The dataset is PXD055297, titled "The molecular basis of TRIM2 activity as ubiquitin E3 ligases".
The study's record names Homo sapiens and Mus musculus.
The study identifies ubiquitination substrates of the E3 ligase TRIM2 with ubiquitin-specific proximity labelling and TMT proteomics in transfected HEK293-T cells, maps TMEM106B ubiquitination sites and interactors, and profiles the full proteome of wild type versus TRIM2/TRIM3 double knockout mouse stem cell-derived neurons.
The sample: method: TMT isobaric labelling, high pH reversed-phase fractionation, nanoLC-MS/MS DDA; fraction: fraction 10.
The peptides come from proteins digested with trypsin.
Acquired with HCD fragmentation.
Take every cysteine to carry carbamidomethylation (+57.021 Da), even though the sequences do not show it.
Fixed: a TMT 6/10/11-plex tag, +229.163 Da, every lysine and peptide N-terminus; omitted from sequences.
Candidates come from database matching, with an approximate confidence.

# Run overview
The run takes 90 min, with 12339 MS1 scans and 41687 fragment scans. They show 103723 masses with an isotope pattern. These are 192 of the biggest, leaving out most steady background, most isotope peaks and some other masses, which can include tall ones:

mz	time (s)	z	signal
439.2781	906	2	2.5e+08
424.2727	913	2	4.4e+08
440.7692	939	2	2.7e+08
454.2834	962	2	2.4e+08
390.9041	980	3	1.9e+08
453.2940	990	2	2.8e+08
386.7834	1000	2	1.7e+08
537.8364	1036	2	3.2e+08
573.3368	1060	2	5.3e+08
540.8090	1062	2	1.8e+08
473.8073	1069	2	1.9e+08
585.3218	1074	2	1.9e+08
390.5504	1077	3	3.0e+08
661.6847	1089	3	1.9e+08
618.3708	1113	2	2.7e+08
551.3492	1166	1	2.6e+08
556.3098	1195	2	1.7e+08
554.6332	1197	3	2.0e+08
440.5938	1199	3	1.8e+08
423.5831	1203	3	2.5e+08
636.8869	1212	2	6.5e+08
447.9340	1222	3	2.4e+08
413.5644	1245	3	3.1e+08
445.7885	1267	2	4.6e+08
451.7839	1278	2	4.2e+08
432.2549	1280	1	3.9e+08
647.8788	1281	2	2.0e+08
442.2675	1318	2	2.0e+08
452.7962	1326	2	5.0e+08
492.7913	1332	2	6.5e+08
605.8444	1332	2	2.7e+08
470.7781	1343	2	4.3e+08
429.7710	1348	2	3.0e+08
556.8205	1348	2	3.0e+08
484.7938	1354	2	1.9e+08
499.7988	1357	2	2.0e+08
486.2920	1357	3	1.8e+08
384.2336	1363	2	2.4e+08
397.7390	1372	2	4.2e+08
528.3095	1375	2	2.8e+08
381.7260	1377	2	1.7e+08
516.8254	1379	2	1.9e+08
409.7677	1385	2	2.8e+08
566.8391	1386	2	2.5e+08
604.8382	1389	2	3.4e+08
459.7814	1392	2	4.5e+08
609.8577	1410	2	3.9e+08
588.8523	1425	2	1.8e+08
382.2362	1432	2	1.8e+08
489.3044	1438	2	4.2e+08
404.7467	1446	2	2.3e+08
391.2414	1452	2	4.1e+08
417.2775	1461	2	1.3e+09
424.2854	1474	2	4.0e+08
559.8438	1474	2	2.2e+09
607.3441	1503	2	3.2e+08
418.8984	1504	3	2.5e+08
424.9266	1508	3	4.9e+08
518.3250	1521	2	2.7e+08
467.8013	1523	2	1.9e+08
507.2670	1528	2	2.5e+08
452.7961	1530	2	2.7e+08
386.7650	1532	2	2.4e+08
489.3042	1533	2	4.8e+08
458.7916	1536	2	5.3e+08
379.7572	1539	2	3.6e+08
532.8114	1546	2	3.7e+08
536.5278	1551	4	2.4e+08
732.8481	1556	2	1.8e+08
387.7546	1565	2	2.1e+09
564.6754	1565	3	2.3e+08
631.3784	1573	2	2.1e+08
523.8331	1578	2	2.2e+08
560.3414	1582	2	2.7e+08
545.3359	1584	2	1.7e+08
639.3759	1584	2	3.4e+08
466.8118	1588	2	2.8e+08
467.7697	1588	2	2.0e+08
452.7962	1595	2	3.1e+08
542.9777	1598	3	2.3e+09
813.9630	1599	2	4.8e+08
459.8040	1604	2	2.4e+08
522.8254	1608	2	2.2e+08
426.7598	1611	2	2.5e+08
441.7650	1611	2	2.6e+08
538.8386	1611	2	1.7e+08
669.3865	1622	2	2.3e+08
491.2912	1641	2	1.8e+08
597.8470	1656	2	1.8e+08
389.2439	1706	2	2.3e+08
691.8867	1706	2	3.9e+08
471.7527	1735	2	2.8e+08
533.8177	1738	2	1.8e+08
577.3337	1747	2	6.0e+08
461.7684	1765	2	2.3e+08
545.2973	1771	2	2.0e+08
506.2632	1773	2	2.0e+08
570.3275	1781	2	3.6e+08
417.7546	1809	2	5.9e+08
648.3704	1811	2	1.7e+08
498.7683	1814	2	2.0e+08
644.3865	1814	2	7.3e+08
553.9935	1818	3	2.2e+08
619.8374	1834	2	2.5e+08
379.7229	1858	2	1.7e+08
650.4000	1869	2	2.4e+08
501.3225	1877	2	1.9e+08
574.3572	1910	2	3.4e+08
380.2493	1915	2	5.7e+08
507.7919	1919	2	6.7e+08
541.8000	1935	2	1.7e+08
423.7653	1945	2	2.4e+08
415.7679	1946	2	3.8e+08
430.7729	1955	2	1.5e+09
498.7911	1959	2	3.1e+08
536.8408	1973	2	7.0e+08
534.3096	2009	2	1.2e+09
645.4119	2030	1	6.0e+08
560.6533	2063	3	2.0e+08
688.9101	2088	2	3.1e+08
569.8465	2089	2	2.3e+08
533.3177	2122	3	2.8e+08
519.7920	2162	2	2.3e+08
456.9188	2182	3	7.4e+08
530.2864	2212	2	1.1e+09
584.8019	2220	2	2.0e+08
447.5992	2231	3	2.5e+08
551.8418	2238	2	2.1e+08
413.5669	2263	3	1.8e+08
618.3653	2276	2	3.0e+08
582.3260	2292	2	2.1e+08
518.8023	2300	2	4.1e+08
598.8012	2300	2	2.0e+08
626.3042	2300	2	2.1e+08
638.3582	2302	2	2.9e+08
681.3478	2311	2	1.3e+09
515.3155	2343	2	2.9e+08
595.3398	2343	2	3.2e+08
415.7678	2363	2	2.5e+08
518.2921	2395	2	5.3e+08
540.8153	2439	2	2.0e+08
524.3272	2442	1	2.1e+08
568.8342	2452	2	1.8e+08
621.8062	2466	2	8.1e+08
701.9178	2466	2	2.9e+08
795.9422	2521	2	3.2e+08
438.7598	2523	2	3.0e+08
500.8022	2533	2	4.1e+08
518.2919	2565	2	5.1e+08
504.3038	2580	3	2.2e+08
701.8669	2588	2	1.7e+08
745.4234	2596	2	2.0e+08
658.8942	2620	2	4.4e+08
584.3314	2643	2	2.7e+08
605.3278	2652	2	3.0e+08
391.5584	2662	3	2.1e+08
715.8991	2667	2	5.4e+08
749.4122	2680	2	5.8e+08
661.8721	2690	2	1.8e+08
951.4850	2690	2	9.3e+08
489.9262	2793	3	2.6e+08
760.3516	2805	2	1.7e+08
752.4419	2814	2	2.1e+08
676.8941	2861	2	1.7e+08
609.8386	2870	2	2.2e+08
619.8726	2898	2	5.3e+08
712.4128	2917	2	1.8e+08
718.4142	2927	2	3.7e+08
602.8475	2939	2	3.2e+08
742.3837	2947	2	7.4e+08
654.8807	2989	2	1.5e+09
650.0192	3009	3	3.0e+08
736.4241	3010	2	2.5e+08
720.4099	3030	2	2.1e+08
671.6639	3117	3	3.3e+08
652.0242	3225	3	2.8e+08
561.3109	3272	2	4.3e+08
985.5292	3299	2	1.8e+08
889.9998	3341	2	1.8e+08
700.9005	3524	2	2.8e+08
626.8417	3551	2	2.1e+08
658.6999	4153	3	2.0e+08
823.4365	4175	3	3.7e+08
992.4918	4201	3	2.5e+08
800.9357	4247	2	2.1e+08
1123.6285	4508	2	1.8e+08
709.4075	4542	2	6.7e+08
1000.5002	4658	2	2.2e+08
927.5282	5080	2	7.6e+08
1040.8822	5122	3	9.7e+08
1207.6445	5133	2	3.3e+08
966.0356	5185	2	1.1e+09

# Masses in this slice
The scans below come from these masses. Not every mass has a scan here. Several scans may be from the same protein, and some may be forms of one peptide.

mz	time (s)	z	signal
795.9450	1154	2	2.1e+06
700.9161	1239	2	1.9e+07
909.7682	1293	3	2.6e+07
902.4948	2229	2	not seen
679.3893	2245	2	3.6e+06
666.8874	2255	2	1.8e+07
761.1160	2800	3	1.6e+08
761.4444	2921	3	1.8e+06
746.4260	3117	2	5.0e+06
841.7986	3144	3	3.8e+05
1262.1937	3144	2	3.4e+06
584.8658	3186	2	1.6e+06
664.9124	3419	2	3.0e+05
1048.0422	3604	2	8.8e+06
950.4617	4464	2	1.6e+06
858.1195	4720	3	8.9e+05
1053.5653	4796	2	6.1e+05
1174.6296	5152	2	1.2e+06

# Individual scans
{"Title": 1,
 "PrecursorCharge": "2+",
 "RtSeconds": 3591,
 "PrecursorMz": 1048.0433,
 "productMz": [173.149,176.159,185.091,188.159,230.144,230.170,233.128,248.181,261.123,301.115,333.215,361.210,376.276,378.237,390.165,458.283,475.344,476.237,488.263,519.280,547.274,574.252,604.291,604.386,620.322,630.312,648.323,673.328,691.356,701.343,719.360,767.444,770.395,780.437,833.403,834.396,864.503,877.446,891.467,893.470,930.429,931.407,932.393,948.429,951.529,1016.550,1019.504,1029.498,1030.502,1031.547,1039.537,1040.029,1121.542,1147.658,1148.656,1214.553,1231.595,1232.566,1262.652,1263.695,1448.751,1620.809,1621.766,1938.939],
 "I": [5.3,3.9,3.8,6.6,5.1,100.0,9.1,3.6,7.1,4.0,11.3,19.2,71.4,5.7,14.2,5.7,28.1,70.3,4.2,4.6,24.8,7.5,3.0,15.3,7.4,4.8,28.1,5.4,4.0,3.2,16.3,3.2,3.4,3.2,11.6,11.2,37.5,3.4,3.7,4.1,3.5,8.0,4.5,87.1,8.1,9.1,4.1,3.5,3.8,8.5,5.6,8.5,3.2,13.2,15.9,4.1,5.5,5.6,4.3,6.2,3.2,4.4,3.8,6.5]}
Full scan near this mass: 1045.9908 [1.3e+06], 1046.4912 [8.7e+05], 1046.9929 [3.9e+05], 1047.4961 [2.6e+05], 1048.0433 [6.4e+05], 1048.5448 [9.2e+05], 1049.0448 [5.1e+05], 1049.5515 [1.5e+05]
Peptide: MDATANDVPSPYEVK
Confidence in the match: high, 99%
Peak assignments:
185.091 int PS
230.170 intact tag
233.128 int PY-CO
261.123 int PY
301.115 int AND
333.215 a1
361.210 b1
376.276 y1
390.165 int PYE
475.344 y2
476.237 b2
519.280 a3
547.274 b3
574.252 int PSPYE
604.386 y3
630.312 b4-H2O
648.323 b4
701.343 b5-H2O
719.360 b5
767.444 y4
833.403 b6
864.503 y5
931.407 b7-NH3
948.429 b7
951.529 y6
1039.537 p-NH3^2
1040.029 p-NH3^2 iso1
1147.658 y8
1148.656 y8 iso1
1214.553 b10-NH3

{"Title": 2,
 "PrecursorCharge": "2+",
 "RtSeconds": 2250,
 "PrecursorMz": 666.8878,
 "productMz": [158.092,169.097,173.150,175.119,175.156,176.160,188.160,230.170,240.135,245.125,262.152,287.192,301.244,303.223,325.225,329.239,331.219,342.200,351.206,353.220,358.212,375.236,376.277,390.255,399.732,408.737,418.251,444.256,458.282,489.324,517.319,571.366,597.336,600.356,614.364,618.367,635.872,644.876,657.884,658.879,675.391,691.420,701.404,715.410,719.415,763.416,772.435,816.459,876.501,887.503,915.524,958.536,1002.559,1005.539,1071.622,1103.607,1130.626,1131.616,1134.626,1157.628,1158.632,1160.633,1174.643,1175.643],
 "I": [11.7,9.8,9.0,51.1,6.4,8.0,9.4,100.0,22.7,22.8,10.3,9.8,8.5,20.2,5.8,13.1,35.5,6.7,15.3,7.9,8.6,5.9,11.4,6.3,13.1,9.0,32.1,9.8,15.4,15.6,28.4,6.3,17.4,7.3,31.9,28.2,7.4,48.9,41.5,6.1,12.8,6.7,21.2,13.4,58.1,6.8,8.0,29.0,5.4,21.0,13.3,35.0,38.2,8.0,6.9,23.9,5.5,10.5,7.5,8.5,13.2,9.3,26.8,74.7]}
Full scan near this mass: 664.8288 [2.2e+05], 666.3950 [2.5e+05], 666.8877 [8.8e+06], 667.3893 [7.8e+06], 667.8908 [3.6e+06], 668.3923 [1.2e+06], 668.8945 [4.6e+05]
Peptide: TSVTTPAALSR
Confidence in the match: high, 99%
Peak assignments:
158.092 y1-NH3
169.097 int PA
175.119 y1
230.170 intact tag
240.135 int PAA
245.125 y2-NH3
262.152 y2
303.223 a1
331.219 b1
353.220 int PAAL
358.212 y7^2
375.236 y3
390.255 a2
408.737 y8^2
418.251 b2
489.324 a3
517.319 b3
597.336 y6-NH3
600.356 b4-H2O
614.364 y6
618.367 b4
657.884 p-H2O^2
691.420 a5
701.404 b5-H2O
715.410 y7
719.415 b5
887.503 b7
915.524 y9
958.536 b8
1002.559 y10
1071.622 b9

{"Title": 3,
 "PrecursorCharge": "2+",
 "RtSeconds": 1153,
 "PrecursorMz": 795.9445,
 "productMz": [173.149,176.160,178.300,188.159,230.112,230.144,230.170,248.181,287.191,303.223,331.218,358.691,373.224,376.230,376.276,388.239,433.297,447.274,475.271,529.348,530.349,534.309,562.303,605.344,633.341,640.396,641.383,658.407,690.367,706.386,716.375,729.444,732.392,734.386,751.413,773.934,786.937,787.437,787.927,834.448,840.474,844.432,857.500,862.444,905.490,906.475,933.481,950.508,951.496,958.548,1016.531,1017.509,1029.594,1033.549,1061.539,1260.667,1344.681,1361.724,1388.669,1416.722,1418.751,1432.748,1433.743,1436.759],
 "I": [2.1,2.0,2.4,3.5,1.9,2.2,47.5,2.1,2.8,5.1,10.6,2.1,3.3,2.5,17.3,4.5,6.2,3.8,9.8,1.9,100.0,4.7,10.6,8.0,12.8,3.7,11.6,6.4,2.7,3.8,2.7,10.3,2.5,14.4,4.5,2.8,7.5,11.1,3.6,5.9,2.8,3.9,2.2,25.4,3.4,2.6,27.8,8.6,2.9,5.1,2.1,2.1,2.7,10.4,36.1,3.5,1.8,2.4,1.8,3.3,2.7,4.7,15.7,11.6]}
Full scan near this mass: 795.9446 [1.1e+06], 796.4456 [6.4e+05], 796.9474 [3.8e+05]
Peptide: TGSSATQAQPGK
Confidence in the match: high, 99%
Peak assignments:
230.112 int TQ
230.170 intact tag
303.223 a1
331.218 b1
376.276 y1
388.239 b2
433.297 y2
447.274 a3
475.271 b3
530.349 y3
534.309 a4
562.303 b4
605.344 a5
633.341 b5
640.396 y4-H2O
641.383 y4-NH3
658.407 y4
716.375 b6-H2O
729.444 y5
734.386 b6
786.937 p-H2O^2
787.437 p-NH3^2
834.448 a7
840.474 y6-NH3
844.432 b7-H2O
857.500 y6
862.444 b7
905.490 a8
933.481 b8
958.548 y7
1029.594 y8
1033.549 a9
1061.539 b9
1260.667 y11

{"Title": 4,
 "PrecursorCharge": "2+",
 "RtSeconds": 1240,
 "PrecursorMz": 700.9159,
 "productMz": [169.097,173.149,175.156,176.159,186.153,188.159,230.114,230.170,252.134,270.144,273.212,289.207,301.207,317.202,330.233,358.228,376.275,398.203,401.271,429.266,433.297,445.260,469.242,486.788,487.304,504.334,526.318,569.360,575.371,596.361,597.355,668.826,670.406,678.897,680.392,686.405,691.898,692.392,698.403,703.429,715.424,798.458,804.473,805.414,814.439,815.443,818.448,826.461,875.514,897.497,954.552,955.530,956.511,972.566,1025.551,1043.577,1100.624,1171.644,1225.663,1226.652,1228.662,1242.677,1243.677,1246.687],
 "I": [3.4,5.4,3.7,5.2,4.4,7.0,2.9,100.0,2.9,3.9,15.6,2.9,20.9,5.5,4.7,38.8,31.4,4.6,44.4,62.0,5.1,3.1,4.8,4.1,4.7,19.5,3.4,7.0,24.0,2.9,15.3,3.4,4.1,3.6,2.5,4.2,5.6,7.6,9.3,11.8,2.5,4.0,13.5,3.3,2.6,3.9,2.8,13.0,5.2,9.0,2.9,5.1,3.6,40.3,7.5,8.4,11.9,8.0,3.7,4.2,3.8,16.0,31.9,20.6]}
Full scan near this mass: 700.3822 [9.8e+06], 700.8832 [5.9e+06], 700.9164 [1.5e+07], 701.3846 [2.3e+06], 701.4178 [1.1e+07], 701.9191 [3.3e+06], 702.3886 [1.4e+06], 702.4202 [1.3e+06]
Peptide: AGAPATQAQK
Confidence in the match: high, 99%
Peak assignments:
169.097 int AP
230.114 int TQ
230.170 intact tag
252.134 int PAT-H2O
270.144 int PAT
273.212 a1
301.207 b1
330.233 a2
358.228 b2
376.275 y1
398.203 int PATQ
401.271 a3
429.266 b3
469.242 int PATQA
486.788 y7^2
487.304 y2-NH3
504.334 y2
526.318 b4
569.360 a5
575.371 y3
597.355 b5
670.406 a6
680.392 b6-H2O
686.405 y4-NH3
698.403 b6
703.429 y4
804.473 y5
826.461 b7
875.514 y6
897.497 b8
954.552 y7-H2O
972.566 y7
1025.551 b9
1100.624 y9

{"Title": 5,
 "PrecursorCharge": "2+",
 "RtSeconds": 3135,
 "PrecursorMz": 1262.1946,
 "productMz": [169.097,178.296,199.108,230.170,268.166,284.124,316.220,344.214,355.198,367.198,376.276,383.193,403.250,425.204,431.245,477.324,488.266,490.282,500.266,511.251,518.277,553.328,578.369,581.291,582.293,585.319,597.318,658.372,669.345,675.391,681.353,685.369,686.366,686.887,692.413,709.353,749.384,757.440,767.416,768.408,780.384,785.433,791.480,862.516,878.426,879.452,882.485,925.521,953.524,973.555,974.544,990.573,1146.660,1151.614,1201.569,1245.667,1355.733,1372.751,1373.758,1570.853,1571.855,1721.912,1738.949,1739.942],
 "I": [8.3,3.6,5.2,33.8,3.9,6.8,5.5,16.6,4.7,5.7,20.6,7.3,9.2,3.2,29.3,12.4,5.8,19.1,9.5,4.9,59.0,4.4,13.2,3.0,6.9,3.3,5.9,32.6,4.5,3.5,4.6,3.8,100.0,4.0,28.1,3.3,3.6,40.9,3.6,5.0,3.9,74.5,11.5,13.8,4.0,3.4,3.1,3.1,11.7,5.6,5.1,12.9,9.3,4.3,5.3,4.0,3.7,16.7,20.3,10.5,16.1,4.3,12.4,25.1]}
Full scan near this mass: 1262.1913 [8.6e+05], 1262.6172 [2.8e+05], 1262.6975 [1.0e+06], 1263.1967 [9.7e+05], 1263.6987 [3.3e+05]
Peptide: NSSPAVPAPTPEGVQAVNTTK
Confidence in the match: high, 99%
Peak assignments:
169.097 int PA
199.108 int PT
230.170 intact tag
268.166 int PAV
284.124 int PEG
316.220 a1
344.214 b1
355.198 int SPAV
367.198 int PAPT
376.276 y1
383.193 int PEGV
403.250 a2
425.204 int PTPE
431.245 b2
477.324 y2
490.282 a3
500.266 b3-H2O
511.251 int PEGVQ
518.277 b3
578.369 y3
581.291 int PTPEGV
597.318 b4-H2O
658.372 a5
669.345 b5-NH3
675.391 y4-NH3
686.366 b5
686.887 y11^2
692.413 y4
757.440 a6
767.416 b6-H2O
768.408 b6-NH3
785.433 b6
791.480 y5
862.516 y6
882.485 b7
953.524 b8
973.555 y7-NH3
990.573 y7
1146.660 y9
1151.614 b10
1355.733 y11-NH3
1372.751 y11
1373.758 y11 iso1
1570.853 y13
1571.855 y13 iso1
1721.912 y15-NH3
1738.949 y15
1739.942 y15 iso1

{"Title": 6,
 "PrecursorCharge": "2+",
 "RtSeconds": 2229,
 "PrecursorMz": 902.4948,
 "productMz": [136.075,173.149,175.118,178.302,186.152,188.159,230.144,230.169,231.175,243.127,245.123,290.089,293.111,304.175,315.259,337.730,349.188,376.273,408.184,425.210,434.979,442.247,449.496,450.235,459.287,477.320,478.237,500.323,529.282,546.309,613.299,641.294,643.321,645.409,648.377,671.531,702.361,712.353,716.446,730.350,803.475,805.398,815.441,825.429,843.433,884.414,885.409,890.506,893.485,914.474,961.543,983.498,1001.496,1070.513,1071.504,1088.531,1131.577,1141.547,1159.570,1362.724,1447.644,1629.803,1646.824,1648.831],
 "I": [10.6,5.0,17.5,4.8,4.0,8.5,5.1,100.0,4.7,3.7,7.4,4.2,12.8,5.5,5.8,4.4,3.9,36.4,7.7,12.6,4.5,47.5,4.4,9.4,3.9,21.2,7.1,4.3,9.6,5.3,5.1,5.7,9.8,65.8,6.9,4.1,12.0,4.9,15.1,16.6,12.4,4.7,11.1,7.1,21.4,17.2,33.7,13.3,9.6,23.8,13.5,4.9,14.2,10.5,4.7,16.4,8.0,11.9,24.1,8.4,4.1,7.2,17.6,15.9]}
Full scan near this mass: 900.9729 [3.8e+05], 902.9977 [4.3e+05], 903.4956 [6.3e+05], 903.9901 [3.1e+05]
Peptide: PDSNSLASSAPATK
Confidence in the match: high, 99%
Peak assignments:
230.169 intact tag
376.273 y1
442.247 b2
477.320 y2
529.282 b3
643.321 b4
645.409 y4
702.361 a5
716.446 y5
730.350 b5
803.475 y6
815.441 a6
825.429 b6-H2O
843.433 b6
890.506 y7
893.485 p-H2O^2
914.474 b7
961.543 y8
983.498 b8-H2O
1001.496 b8
1070.513 b9-H2O
1071.504 b9-NH3
1088.531 b9
1131.577 a10
1159.570 b10
1362.724 y12

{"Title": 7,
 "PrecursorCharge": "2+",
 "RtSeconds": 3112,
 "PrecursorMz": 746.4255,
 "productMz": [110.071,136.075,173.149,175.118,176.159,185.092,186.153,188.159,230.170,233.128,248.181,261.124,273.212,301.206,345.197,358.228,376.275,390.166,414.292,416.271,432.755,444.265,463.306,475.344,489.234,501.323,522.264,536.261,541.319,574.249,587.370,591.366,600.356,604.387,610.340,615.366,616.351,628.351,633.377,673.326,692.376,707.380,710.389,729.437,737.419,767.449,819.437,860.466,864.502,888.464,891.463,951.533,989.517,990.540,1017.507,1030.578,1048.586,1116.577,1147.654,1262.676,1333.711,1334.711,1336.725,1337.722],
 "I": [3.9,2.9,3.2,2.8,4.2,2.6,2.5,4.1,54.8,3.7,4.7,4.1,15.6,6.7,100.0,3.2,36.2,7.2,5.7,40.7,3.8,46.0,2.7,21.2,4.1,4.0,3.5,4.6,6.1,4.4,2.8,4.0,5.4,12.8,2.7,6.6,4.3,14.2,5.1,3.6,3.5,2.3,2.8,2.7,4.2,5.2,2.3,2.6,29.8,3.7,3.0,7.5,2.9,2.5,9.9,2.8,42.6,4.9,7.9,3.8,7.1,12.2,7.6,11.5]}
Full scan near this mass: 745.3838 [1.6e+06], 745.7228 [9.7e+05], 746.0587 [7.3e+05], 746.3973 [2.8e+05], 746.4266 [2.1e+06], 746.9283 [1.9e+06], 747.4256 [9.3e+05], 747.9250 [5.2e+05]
Against scan 1, this peptide measures about 603.24 Da lighter. Shared peaks include scan 1's y1, y2, y3, y4, y5, y6 and y8. Shifted by that mass: scan 1's b7 to 345.197 (b1 here).
Peptide: DVPSPYEVK
Confidence in the match: high, 99%
Peak assignments:
136.075 imm Y
185.092 int PS
230.170 intact tag
233.128 int PY-CO
261.124 int PY
345.197 b1
376.275 y1
390.166 int PYE
416.271 a2
432.755 y5^2
444.265 b2
475.344 y2
489.234 int PYEV
541.319 b3
574.249 int PSPYE
600.356 a4
604.387 y3
610.340 b4-H2O
628.351 b4
737.419 p-H2O^2
767.449 y4
860.466 a6
864.502 y5
888.464 b6
951.533 y6
989.517 a7
1017.507 b7
1030.578 y7-H2O
1048.586 y7
1116.577 b8
1147.654 y8

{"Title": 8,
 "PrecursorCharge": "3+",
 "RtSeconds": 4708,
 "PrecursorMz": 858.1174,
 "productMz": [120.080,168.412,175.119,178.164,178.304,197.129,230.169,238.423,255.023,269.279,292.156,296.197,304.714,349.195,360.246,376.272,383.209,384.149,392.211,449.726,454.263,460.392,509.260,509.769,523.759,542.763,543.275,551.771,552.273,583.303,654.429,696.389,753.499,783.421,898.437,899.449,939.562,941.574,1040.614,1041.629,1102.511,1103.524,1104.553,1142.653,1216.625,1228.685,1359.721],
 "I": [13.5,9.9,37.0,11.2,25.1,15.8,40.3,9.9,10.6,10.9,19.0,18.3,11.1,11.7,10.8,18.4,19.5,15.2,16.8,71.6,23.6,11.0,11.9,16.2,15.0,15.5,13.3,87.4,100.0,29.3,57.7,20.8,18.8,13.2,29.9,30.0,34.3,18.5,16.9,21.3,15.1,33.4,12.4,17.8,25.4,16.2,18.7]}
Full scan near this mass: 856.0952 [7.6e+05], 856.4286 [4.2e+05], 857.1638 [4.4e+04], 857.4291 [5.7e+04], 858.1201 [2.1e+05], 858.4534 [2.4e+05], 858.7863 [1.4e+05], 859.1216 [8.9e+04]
Peptide: SHELSDFGLESTTGEVPVVAIR
Confidence in the match: high, 99%
Peak assignments:
120.080 imm F
175.119 y1
197.129 int VP
230.169 intact tag
292.156 b3^2
296.197 int VPV
383.209 b5-H2O^2
392.211 b5^2
449.726 b6^2
454.263 b2
542.763 b8-H2O^2
551.771 b8^2
552.273 b8^2 iso1
583.303 b3
654.429 y6
696.389 b4
753.499 y7
783.421 b5
898.437 b6
939.562 y9
1040.614 y10
1228.685 y12

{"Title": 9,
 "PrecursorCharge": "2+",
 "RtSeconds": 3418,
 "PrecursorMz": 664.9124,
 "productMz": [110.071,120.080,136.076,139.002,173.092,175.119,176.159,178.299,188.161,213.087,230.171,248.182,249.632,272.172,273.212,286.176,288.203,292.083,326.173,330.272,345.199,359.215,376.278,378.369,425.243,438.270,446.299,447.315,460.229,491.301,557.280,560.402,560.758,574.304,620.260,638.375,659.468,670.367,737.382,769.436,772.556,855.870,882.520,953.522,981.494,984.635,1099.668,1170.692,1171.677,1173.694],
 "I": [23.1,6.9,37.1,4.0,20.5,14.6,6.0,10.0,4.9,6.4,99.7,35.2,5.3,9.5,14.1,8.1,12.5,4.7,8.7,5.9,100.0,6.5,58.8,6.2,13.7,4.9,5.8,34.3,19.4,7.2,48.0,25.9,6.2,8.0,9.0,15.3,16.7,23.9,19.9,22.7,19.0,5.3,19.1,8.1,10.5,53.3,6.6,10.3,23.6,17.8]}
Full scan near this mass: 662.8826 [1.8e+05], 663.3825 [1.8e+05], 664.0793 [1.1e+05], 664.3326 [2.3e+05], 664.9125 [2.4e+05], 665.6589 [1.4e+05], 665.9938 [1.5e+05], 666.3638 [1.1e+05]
Peptide: DPN(deam)IVIAK
Confidence in the match: high, 98%
Peak assignments:
213.087 int PN(deam)
230.171 intact tag
326.173 int PN(deam)I
345.199 b1
376.278 y1
425.243 int PN(deam)IV
447.315 y2
557.280 b3
560.402 y3
659.468 y4
670.367 b4
769.436 b5
772.556 y5
882.520 b6
984.635 y7

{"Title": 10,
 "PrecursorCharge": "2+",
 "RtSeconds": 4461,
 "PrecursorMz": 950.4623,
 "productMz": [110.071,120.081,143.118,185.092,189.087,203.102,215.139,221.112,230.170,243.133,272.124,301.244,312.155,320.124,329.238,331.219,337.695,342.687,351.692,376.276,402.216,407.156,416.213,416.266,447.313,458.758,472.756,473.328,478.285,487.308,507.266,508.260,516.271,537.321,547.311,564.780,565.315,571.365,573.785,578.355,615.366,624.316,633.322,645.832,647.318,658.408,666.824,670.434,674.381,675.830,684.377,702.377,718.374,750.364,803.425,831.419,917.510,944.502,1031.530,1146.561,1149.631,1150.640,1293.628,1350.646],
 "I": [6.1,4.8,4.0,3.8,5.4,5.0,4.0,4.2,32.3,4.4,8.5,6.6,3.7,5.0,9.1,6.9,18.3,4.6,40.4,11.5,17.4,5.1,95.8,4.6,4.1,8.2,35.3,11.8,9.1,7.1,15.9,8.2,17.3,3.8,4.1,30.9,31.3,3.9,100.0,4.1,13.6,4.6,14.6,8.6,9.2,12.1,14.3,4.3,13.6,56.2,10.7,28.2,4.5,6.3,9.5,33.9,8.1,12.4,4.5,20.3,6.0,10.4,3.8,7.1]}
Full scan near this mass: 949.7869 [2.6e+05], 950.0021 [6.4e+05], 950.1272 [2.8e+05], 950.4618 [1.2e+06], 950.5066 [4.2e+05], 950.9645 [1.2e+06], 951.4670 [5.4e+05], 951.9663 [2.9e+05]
Peptide: TFSHELSDFGLESTT
Confidence in the match: high, 99%
Peak assignments:
110.071 imm H
120.081 imm F
189.087 int ST
203.102 y2-H2O
215.139 int EL-CO
221.112 y2
230.170 intact tag
243.133 int EL
320.124 int DFG
331.219 b1
407.156 int SDFG
478.285 b2
507.266 b7-H2O^2
516.271 b7^2
537.321 a3
547.311 b3-H2O
564.780 b8-H2O^2
565.315 b3
573.785 b8^2
647.318 b9^2
666.824 b10-H2O^2
674.381 a4
675.830 b10^2
702.377 b4
803.425 a5
831.419 b5
944.502 b6
1031.530 b7
1146.561 b8
1293.628 b9
1350.646 b10

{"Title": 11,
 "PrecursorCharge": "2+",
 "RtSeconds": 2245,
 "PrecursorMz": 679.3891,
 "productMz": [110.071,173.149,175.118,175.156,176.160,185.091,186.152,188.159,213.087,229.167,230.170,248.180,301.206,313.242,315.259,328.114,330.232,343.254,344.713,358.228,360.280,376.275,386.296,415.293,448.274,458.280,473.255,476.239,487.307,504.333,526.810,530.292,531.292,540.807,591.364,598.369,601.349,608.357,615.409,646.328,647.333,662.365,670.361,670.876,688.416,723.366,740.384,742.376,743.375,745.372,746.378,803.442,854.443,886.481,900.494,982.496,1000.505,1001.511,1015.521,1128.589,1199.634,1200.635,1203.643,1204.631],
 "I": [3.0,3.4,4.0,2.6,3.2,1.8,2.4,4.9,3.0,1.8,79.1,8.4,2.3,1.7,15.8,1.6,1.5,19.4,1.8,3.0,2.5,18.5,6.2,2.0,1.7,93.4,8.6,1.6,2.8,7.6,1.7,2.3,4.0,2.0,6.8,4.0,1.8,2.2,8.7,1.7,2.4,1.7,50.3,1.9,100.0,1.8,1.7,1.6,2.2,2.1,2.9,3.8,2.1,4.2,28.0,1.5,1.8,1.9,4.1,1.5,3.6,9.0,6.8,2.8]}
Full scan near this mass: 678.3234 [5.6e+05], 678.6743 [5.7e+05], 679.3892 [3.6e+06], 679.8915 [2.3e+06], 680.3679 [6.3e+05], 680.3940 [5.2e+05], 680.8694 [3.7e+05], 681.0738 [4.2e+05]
Peptide: LDPDPSQK
Confidence in the match: high, 99%
Peak assignments:
185.091 int PS
213.087 int DP
230.170 intact tag
315.259 a1
328.114 int DPD
343.254 b1
344.713 y4^2
376.275 y1
458.280 b2
487.307 y2-NH3
504.333 y2
591.364 y3
670.361 b4
670.876 p-NH3^2
688.416 y4
803.442 y5
854.443 b6
900.494 y6
982.496 b7
1015.521 y7

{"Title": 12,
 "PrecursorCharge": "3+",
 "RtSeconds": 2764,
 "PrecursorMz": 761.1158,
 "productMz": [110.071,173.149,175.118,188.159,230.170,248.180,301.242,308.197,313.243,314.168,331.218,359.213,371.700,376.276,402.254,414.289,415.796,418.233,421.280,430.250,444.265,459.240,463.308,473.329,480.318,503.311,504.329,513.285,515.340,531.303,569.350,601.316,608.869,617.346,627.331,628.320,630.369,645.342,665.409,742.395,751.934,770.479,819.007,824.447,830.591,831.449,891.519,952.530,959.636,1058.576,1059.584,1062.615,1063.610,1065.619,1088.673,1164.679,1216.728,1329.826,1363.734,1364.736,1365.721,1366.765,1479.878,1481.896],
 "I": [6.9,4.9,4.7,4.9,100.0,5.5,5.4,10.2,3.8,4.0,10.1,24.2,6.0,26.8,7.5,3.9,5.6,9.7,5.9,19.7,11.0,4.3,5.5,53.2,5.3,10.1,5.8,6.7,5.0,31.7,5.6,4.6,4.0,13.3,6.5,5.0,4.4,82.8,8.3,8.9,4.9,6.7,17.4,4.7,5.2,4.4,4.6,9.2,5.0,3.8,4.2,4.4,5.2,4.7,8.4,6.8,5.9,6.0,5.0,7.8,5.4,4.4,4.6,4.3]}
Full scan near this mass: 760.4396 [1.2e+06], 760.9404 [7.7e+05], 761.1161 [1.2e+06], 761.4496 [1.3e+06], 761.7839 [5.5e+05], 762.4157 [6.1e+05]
Peptide: EATNPPIIQEEKPK
Confidence in the match: high, 99%
Peak assignments:
230.170 intact tag
308.197 int PPI
331.218 a1
359.213 b1
376.276 y1
402.254 a2
415.796 y3^2
421.280 int PPII
430.250 b2
473.329 y2
480.318 y4^2
513.285 b3-H2O
531.303 b3
608.869 y6^2
617.346 a4
627.331 b4-H2O
628.320 b4-NH3
645.342 b4
665.409 y7^2
742.395 b5
770.479 y9^2
819.007 y10^2
830.591 y3
952.530 b7
959.636 y4
1065.619 b8
1088.673 y5
1216.728 y6
1329.826 y7

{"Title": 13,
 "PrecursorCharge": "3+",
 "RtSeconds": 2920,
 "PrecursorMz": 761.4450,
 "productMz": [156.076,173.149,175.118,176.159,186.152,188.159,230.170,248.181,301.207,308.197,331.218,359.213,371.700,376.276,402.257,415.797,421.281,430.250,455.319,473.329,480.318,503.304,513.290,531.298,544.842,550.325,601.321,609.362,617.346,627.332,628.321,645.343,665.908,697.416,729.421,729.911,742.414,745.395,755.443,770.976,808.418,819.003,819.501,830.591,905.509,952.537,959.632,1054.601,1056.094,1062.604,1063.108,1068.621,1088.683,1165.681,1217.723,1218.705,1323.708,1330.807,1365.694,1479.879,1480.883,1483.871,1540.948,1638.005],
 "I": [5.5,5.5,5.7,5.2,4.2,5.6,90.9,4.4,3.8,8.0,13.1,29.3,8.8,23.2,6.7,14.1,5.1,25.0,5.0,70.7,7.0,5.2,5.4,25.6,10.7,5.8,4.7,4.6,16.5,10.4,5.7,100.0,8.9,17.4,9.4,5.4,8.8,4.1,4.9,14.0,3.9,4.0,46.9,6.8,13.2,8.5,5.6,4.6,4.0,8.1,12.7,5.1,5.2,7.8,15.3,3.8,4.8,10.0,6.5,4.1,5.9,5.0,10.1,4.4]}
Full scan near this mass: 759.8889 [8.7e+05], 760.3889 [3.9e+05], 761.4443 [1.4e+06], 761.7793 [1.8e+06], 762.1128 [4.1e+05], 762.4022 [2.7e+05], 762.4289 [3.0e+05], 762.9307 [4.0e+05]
Compared with scan 12, this peptide measures about 0.99 Da heavier. The peaks in common include that scan's b7, y1, y2, y3, y3^2, y4, y4^2 and y5. Moved by the same mass, divided by the ion's charge: that scan's y6 to 1217.723, y6^2 to 609.362, y7 to 1330.807, y7^2 to 665.908, y9^2 to 770.976.
Peptide: EATNPPIIQ(deam)EEKPK
Confidence in the match: high, 99%
Peak assignments:
230.170 intact tag
308.197 int PPI
331.218 a1
359.213 b1
376.276 y1
402.257 a2
415.797 y3^2
421.281 int PPII
430.250 b2
455.319 y2-H2O
473.329 y2
480.318 y4^2
503.304 a3
513.290 b3-H2O
531.298 b3
544.842 y5^2
550.325 int PPIIQ(deam)
609.362 y6^2
617.346 a4
627.332 b4-H2O
628.321 b4-NH3
645.343 b4
665.908 y7^2
745.395 int Q(deam)EEK
755.443 p-H2O^3
770.976 y9^2
819.501 y10^2
830.591 y3
905.509 b12^2
952.537 b7
959.632 y4
1088.683 y5
1217.723 y6
1323.708 b10
1330.807 y7
1540.948 y9
1638.005 y10

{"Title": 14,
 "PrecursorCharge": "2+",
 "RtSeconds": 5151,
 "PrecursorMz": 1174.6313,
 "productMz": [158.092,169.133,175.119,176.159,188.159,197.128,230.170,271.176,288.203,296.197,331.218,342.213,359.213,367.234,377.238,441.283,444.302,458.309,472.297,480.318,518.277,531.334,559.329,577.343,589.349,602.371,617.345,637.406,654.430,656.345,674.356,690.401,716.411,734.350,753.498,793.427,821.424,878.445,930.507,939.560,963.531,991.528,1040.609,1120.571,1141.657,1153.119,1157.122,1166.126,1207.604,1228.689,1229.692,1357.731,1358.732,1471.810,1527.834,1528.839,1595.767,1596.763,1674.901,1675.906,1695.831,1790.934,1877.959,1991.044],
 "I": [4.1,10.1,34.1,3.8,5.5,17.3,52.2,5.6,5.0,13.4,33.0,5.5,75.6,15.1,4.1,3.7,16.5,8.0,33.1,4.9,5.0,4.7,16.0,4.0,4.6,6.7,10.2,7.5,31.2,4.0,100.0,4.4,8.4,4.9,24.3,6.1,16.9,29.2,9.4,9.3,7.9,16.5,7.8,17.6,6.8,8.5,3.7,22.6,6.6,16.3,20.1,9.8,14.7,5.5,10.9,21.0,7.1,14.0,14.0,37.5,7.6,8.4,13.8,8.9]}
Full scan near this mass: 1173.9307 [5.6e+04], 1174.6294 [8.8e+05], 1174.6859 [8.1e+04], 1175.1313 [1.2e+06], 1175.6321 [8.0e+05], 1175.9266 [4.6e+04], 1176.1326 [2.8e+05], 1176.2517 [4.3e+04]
Compared with scan 8, this peptide measures about 224.08 Da lighter. Shared peaks include that scan's y1, y6, y7, y9, y10 and y12. Shifted by that mass: scan 8's b3 to 359.213 (b1 here), b4 to 472.297 (b2 here), b5 to 559.329 (b3 here), b6 to 674.356 (b4 here).
Peptide: ELSDFGLESTTGEVPVVAIR
Confidence in the match: high, 99%
Peak assignments:
158.092 y1-NH3
169.133 int VP-CO
175.119 y1
197.128 int VP
230.170 intact tag
271.176 y2-NH3
288.203 y2
296.197 int VPV
331.218 a1
342.213 y3-NH3
359.213 b1
367.234 int PVVA
441.283 y4-NH3
444.302 a2
458.309 y4
472.297 b2
480.318 int PVVAI
531.334 a3
559.329 b3
637.406 y6-NH3
654.430 y6
656.345 b4-H2O
674.356 b4
753.498 y7
793.427 a5
821.424 b5
878.445 b6
939.560 y9
963.531 a7
991.528 b7
1040.609 y10
1120.571 b8
1141.657 y11
1166.126 p-NH3^2
1207.604 b9
1228.689 y12
1229.692 y12 iso1
1357.731 y13
1358.732 y13 iso1
1527.834 y15
1595.767 b13
1674.901 y16

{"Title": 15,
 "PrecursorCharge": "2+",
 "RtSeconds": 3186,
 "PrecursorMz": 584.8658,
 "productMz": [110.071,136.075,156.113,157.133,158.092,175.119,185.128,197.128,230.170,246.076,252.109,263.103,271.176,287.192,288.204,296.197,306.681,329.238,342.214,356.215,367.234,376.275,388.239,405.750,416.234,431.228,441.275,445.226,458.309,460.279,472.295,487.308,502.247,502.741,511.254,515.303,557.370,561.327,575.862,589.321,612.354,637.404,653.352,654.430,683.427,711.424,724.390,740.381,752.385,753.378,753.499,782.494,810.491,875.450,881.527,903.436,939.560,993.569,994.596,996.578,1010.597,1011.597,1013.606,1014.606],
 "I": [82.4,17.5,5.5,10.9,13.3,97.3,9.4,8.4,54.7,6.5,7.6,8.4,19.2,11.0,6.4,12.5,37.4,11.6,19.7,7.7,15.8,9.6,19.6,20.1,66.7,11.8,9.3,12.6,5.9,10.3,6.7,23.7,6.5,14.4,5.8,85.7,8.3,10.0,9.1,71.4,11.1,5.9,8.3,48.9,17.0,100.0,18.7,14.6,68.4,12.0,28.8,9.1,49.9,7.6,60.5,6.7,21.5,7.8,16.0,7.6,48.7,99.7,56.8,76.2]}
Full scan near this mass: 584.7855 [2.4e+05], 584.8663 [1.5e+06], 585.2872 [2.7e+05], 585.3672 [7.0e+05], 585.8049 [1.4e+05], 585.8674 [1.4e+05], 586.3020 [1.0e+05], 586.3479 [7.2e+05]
Against scan 14, this peptide measures about 1179.53 Da lighter. Shared peaks include scan 14's y1, y2, y4, y6 and y7. Moved by the same mass: that scan's b13 to 416.234 (b2 here).
Peptide: GEVPVVAIR
Confidence in the match: high, 99%
Peak assignments:
157.133 int AI-CO
158.092 y1-NH3
175.119 y1
185.128 int AI
197.128 int VP
230.170 intact tag
271.176 y2-NH3
287.192 b1
288.204 y2
296.197 int VPV
342.214 y3-NH3
367.234 int PVVA
388.239 a2
416.234 b2
458.309 y4
487.308 a3
515.303 b3
575.862 p-H2O^2
612.354 b4
637.404 y6-NH3
654.430 y6
683.427 a5
711.424 b5
753.499 y7
782.494 a6
810.491 b6
881.527 b7

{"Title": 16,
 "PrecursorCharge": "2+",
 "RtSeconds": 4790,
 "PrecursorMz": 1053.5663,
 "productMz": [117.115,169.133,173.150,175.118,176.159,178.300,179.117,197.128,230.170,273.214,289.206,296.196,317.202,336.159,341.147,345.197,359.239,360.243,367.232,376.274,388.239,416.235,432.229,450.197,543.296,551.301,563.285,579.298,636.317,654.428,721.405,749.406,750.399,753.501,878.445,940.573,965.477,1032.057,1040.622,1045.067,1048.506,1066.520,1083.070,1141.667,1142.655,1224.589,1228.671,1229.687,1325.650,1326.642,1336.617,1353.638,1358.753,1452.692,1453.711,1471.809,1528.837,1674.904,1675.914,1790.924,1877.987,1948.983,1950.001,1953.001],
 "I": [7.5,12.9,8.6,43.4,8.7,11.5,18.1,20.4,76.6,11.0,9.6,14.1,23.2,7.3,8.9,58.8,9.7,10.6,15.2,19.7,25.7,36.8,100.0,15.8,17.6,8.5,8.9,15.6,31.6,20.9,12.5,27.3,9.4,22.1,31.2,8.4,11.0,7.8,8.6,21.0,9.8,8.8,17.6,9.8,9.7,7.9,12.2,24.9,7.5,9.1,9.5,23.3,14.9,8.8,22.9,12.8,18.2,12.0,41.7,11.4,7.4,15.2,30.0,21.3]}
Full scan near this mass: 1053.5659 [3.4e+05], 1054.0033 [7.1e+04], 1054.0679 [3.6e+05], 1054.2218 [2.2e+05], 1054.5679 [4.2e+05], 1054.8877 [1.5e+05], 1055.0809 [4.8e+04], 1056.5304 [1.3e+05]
Relative to scan 14, this peptide measures about 242.13 Da lighter. Recurring here: scan 14's y1, y6, y7, y10, y11, y12 and y16. Shifted by that mass: that scan's b3 to 317.202 (b1 here), b4 to 432.229 (b2 here), b5 to 579.298 (b3 here), b6 to 636.317 (b4 here), b7 to 749.406 (b5 here).
Peptide: SDFGLESTTGEVPVVAIR
Confidence in the match: high, 99%
Peak assignments:
175.118 y1
230.170 intact tag
289.206 a1
296.196 int VPV
317.202 b1
359.239 y3
367.232 int PVVA
432.229 b2
551.301 a3
579.298 b3
636.317 b4
654.428 y6
721.405 a5
749.406 b5
753.501 y7
878.445 b6
965.477 b7
1040.622 y10
1045.067 p-NH3^2
1048.506 b8-H2O
1066.520 b8
1141.667 y11
1224.589 b10
1228.671 y12
1353.638 b11
1452.692 b12
1674.904 y16

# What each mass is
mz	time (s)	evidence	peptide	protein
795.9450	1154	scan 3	TGSSATQAQPGK	Tcof1
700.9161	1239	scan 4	AGAPATQAQK	Tcof1
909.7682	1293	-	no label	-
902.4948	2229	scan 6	PDSNSLASSAPATK	Tcof1
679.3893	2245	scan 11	LDPDPSQK	Tcof1
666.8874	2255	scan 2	TSVTTPAALSR	Tcof1
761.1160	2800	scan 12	EATNPPIIQEEKPK	Pdia3
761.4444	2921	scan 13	EATNPPIIQ(deam)EEKPK	Pdia3
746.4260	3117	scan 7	DVPSPYEVK	Pdia3
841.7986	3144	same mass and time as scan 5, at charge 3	NSSPAVPAPTPEGVQAVNTTK	Tcof1
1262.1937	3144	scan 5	NSSPAVPAPTPEGVQAVNTTK	Tcof1
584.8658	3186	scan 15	GEVPVVAIR	Pdia3
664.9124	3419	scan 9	DPN(deam)IVIAK	Pdia3
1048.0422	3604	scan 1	MDATANDVPSPYEVK	Pdia3
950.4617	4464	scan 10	TFSHELSDFGLESTT	Pdia3
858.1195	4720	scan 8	SHELSDFGLESTTGEVPVVAIR	Pdia3
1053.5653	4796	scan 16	SDFGLESTTGEVPVVAIR	Pdia3
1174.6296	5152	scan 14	ELSDFGLESTTGEVPVVAIR	Pdia3

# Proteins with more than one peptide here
- Scans 1, 7, 8, 9, 10, 12, 13, 14, 15 and 16: 9 peptides of Protein disulfide-isomerase A3 (Pdia3, P27773). These scans cover residues 306-329, 426-448 and 483-496 of its 505 residues.
- Scans 2, 3, 4, 5, 6 and 11: 6 peptides of Treacle protein (Tcof1, O08784). These scans cover residues 738-747, 807-818, 851-871, 905-915, 1016-1023 and 1069-1082 of its 1320 residues.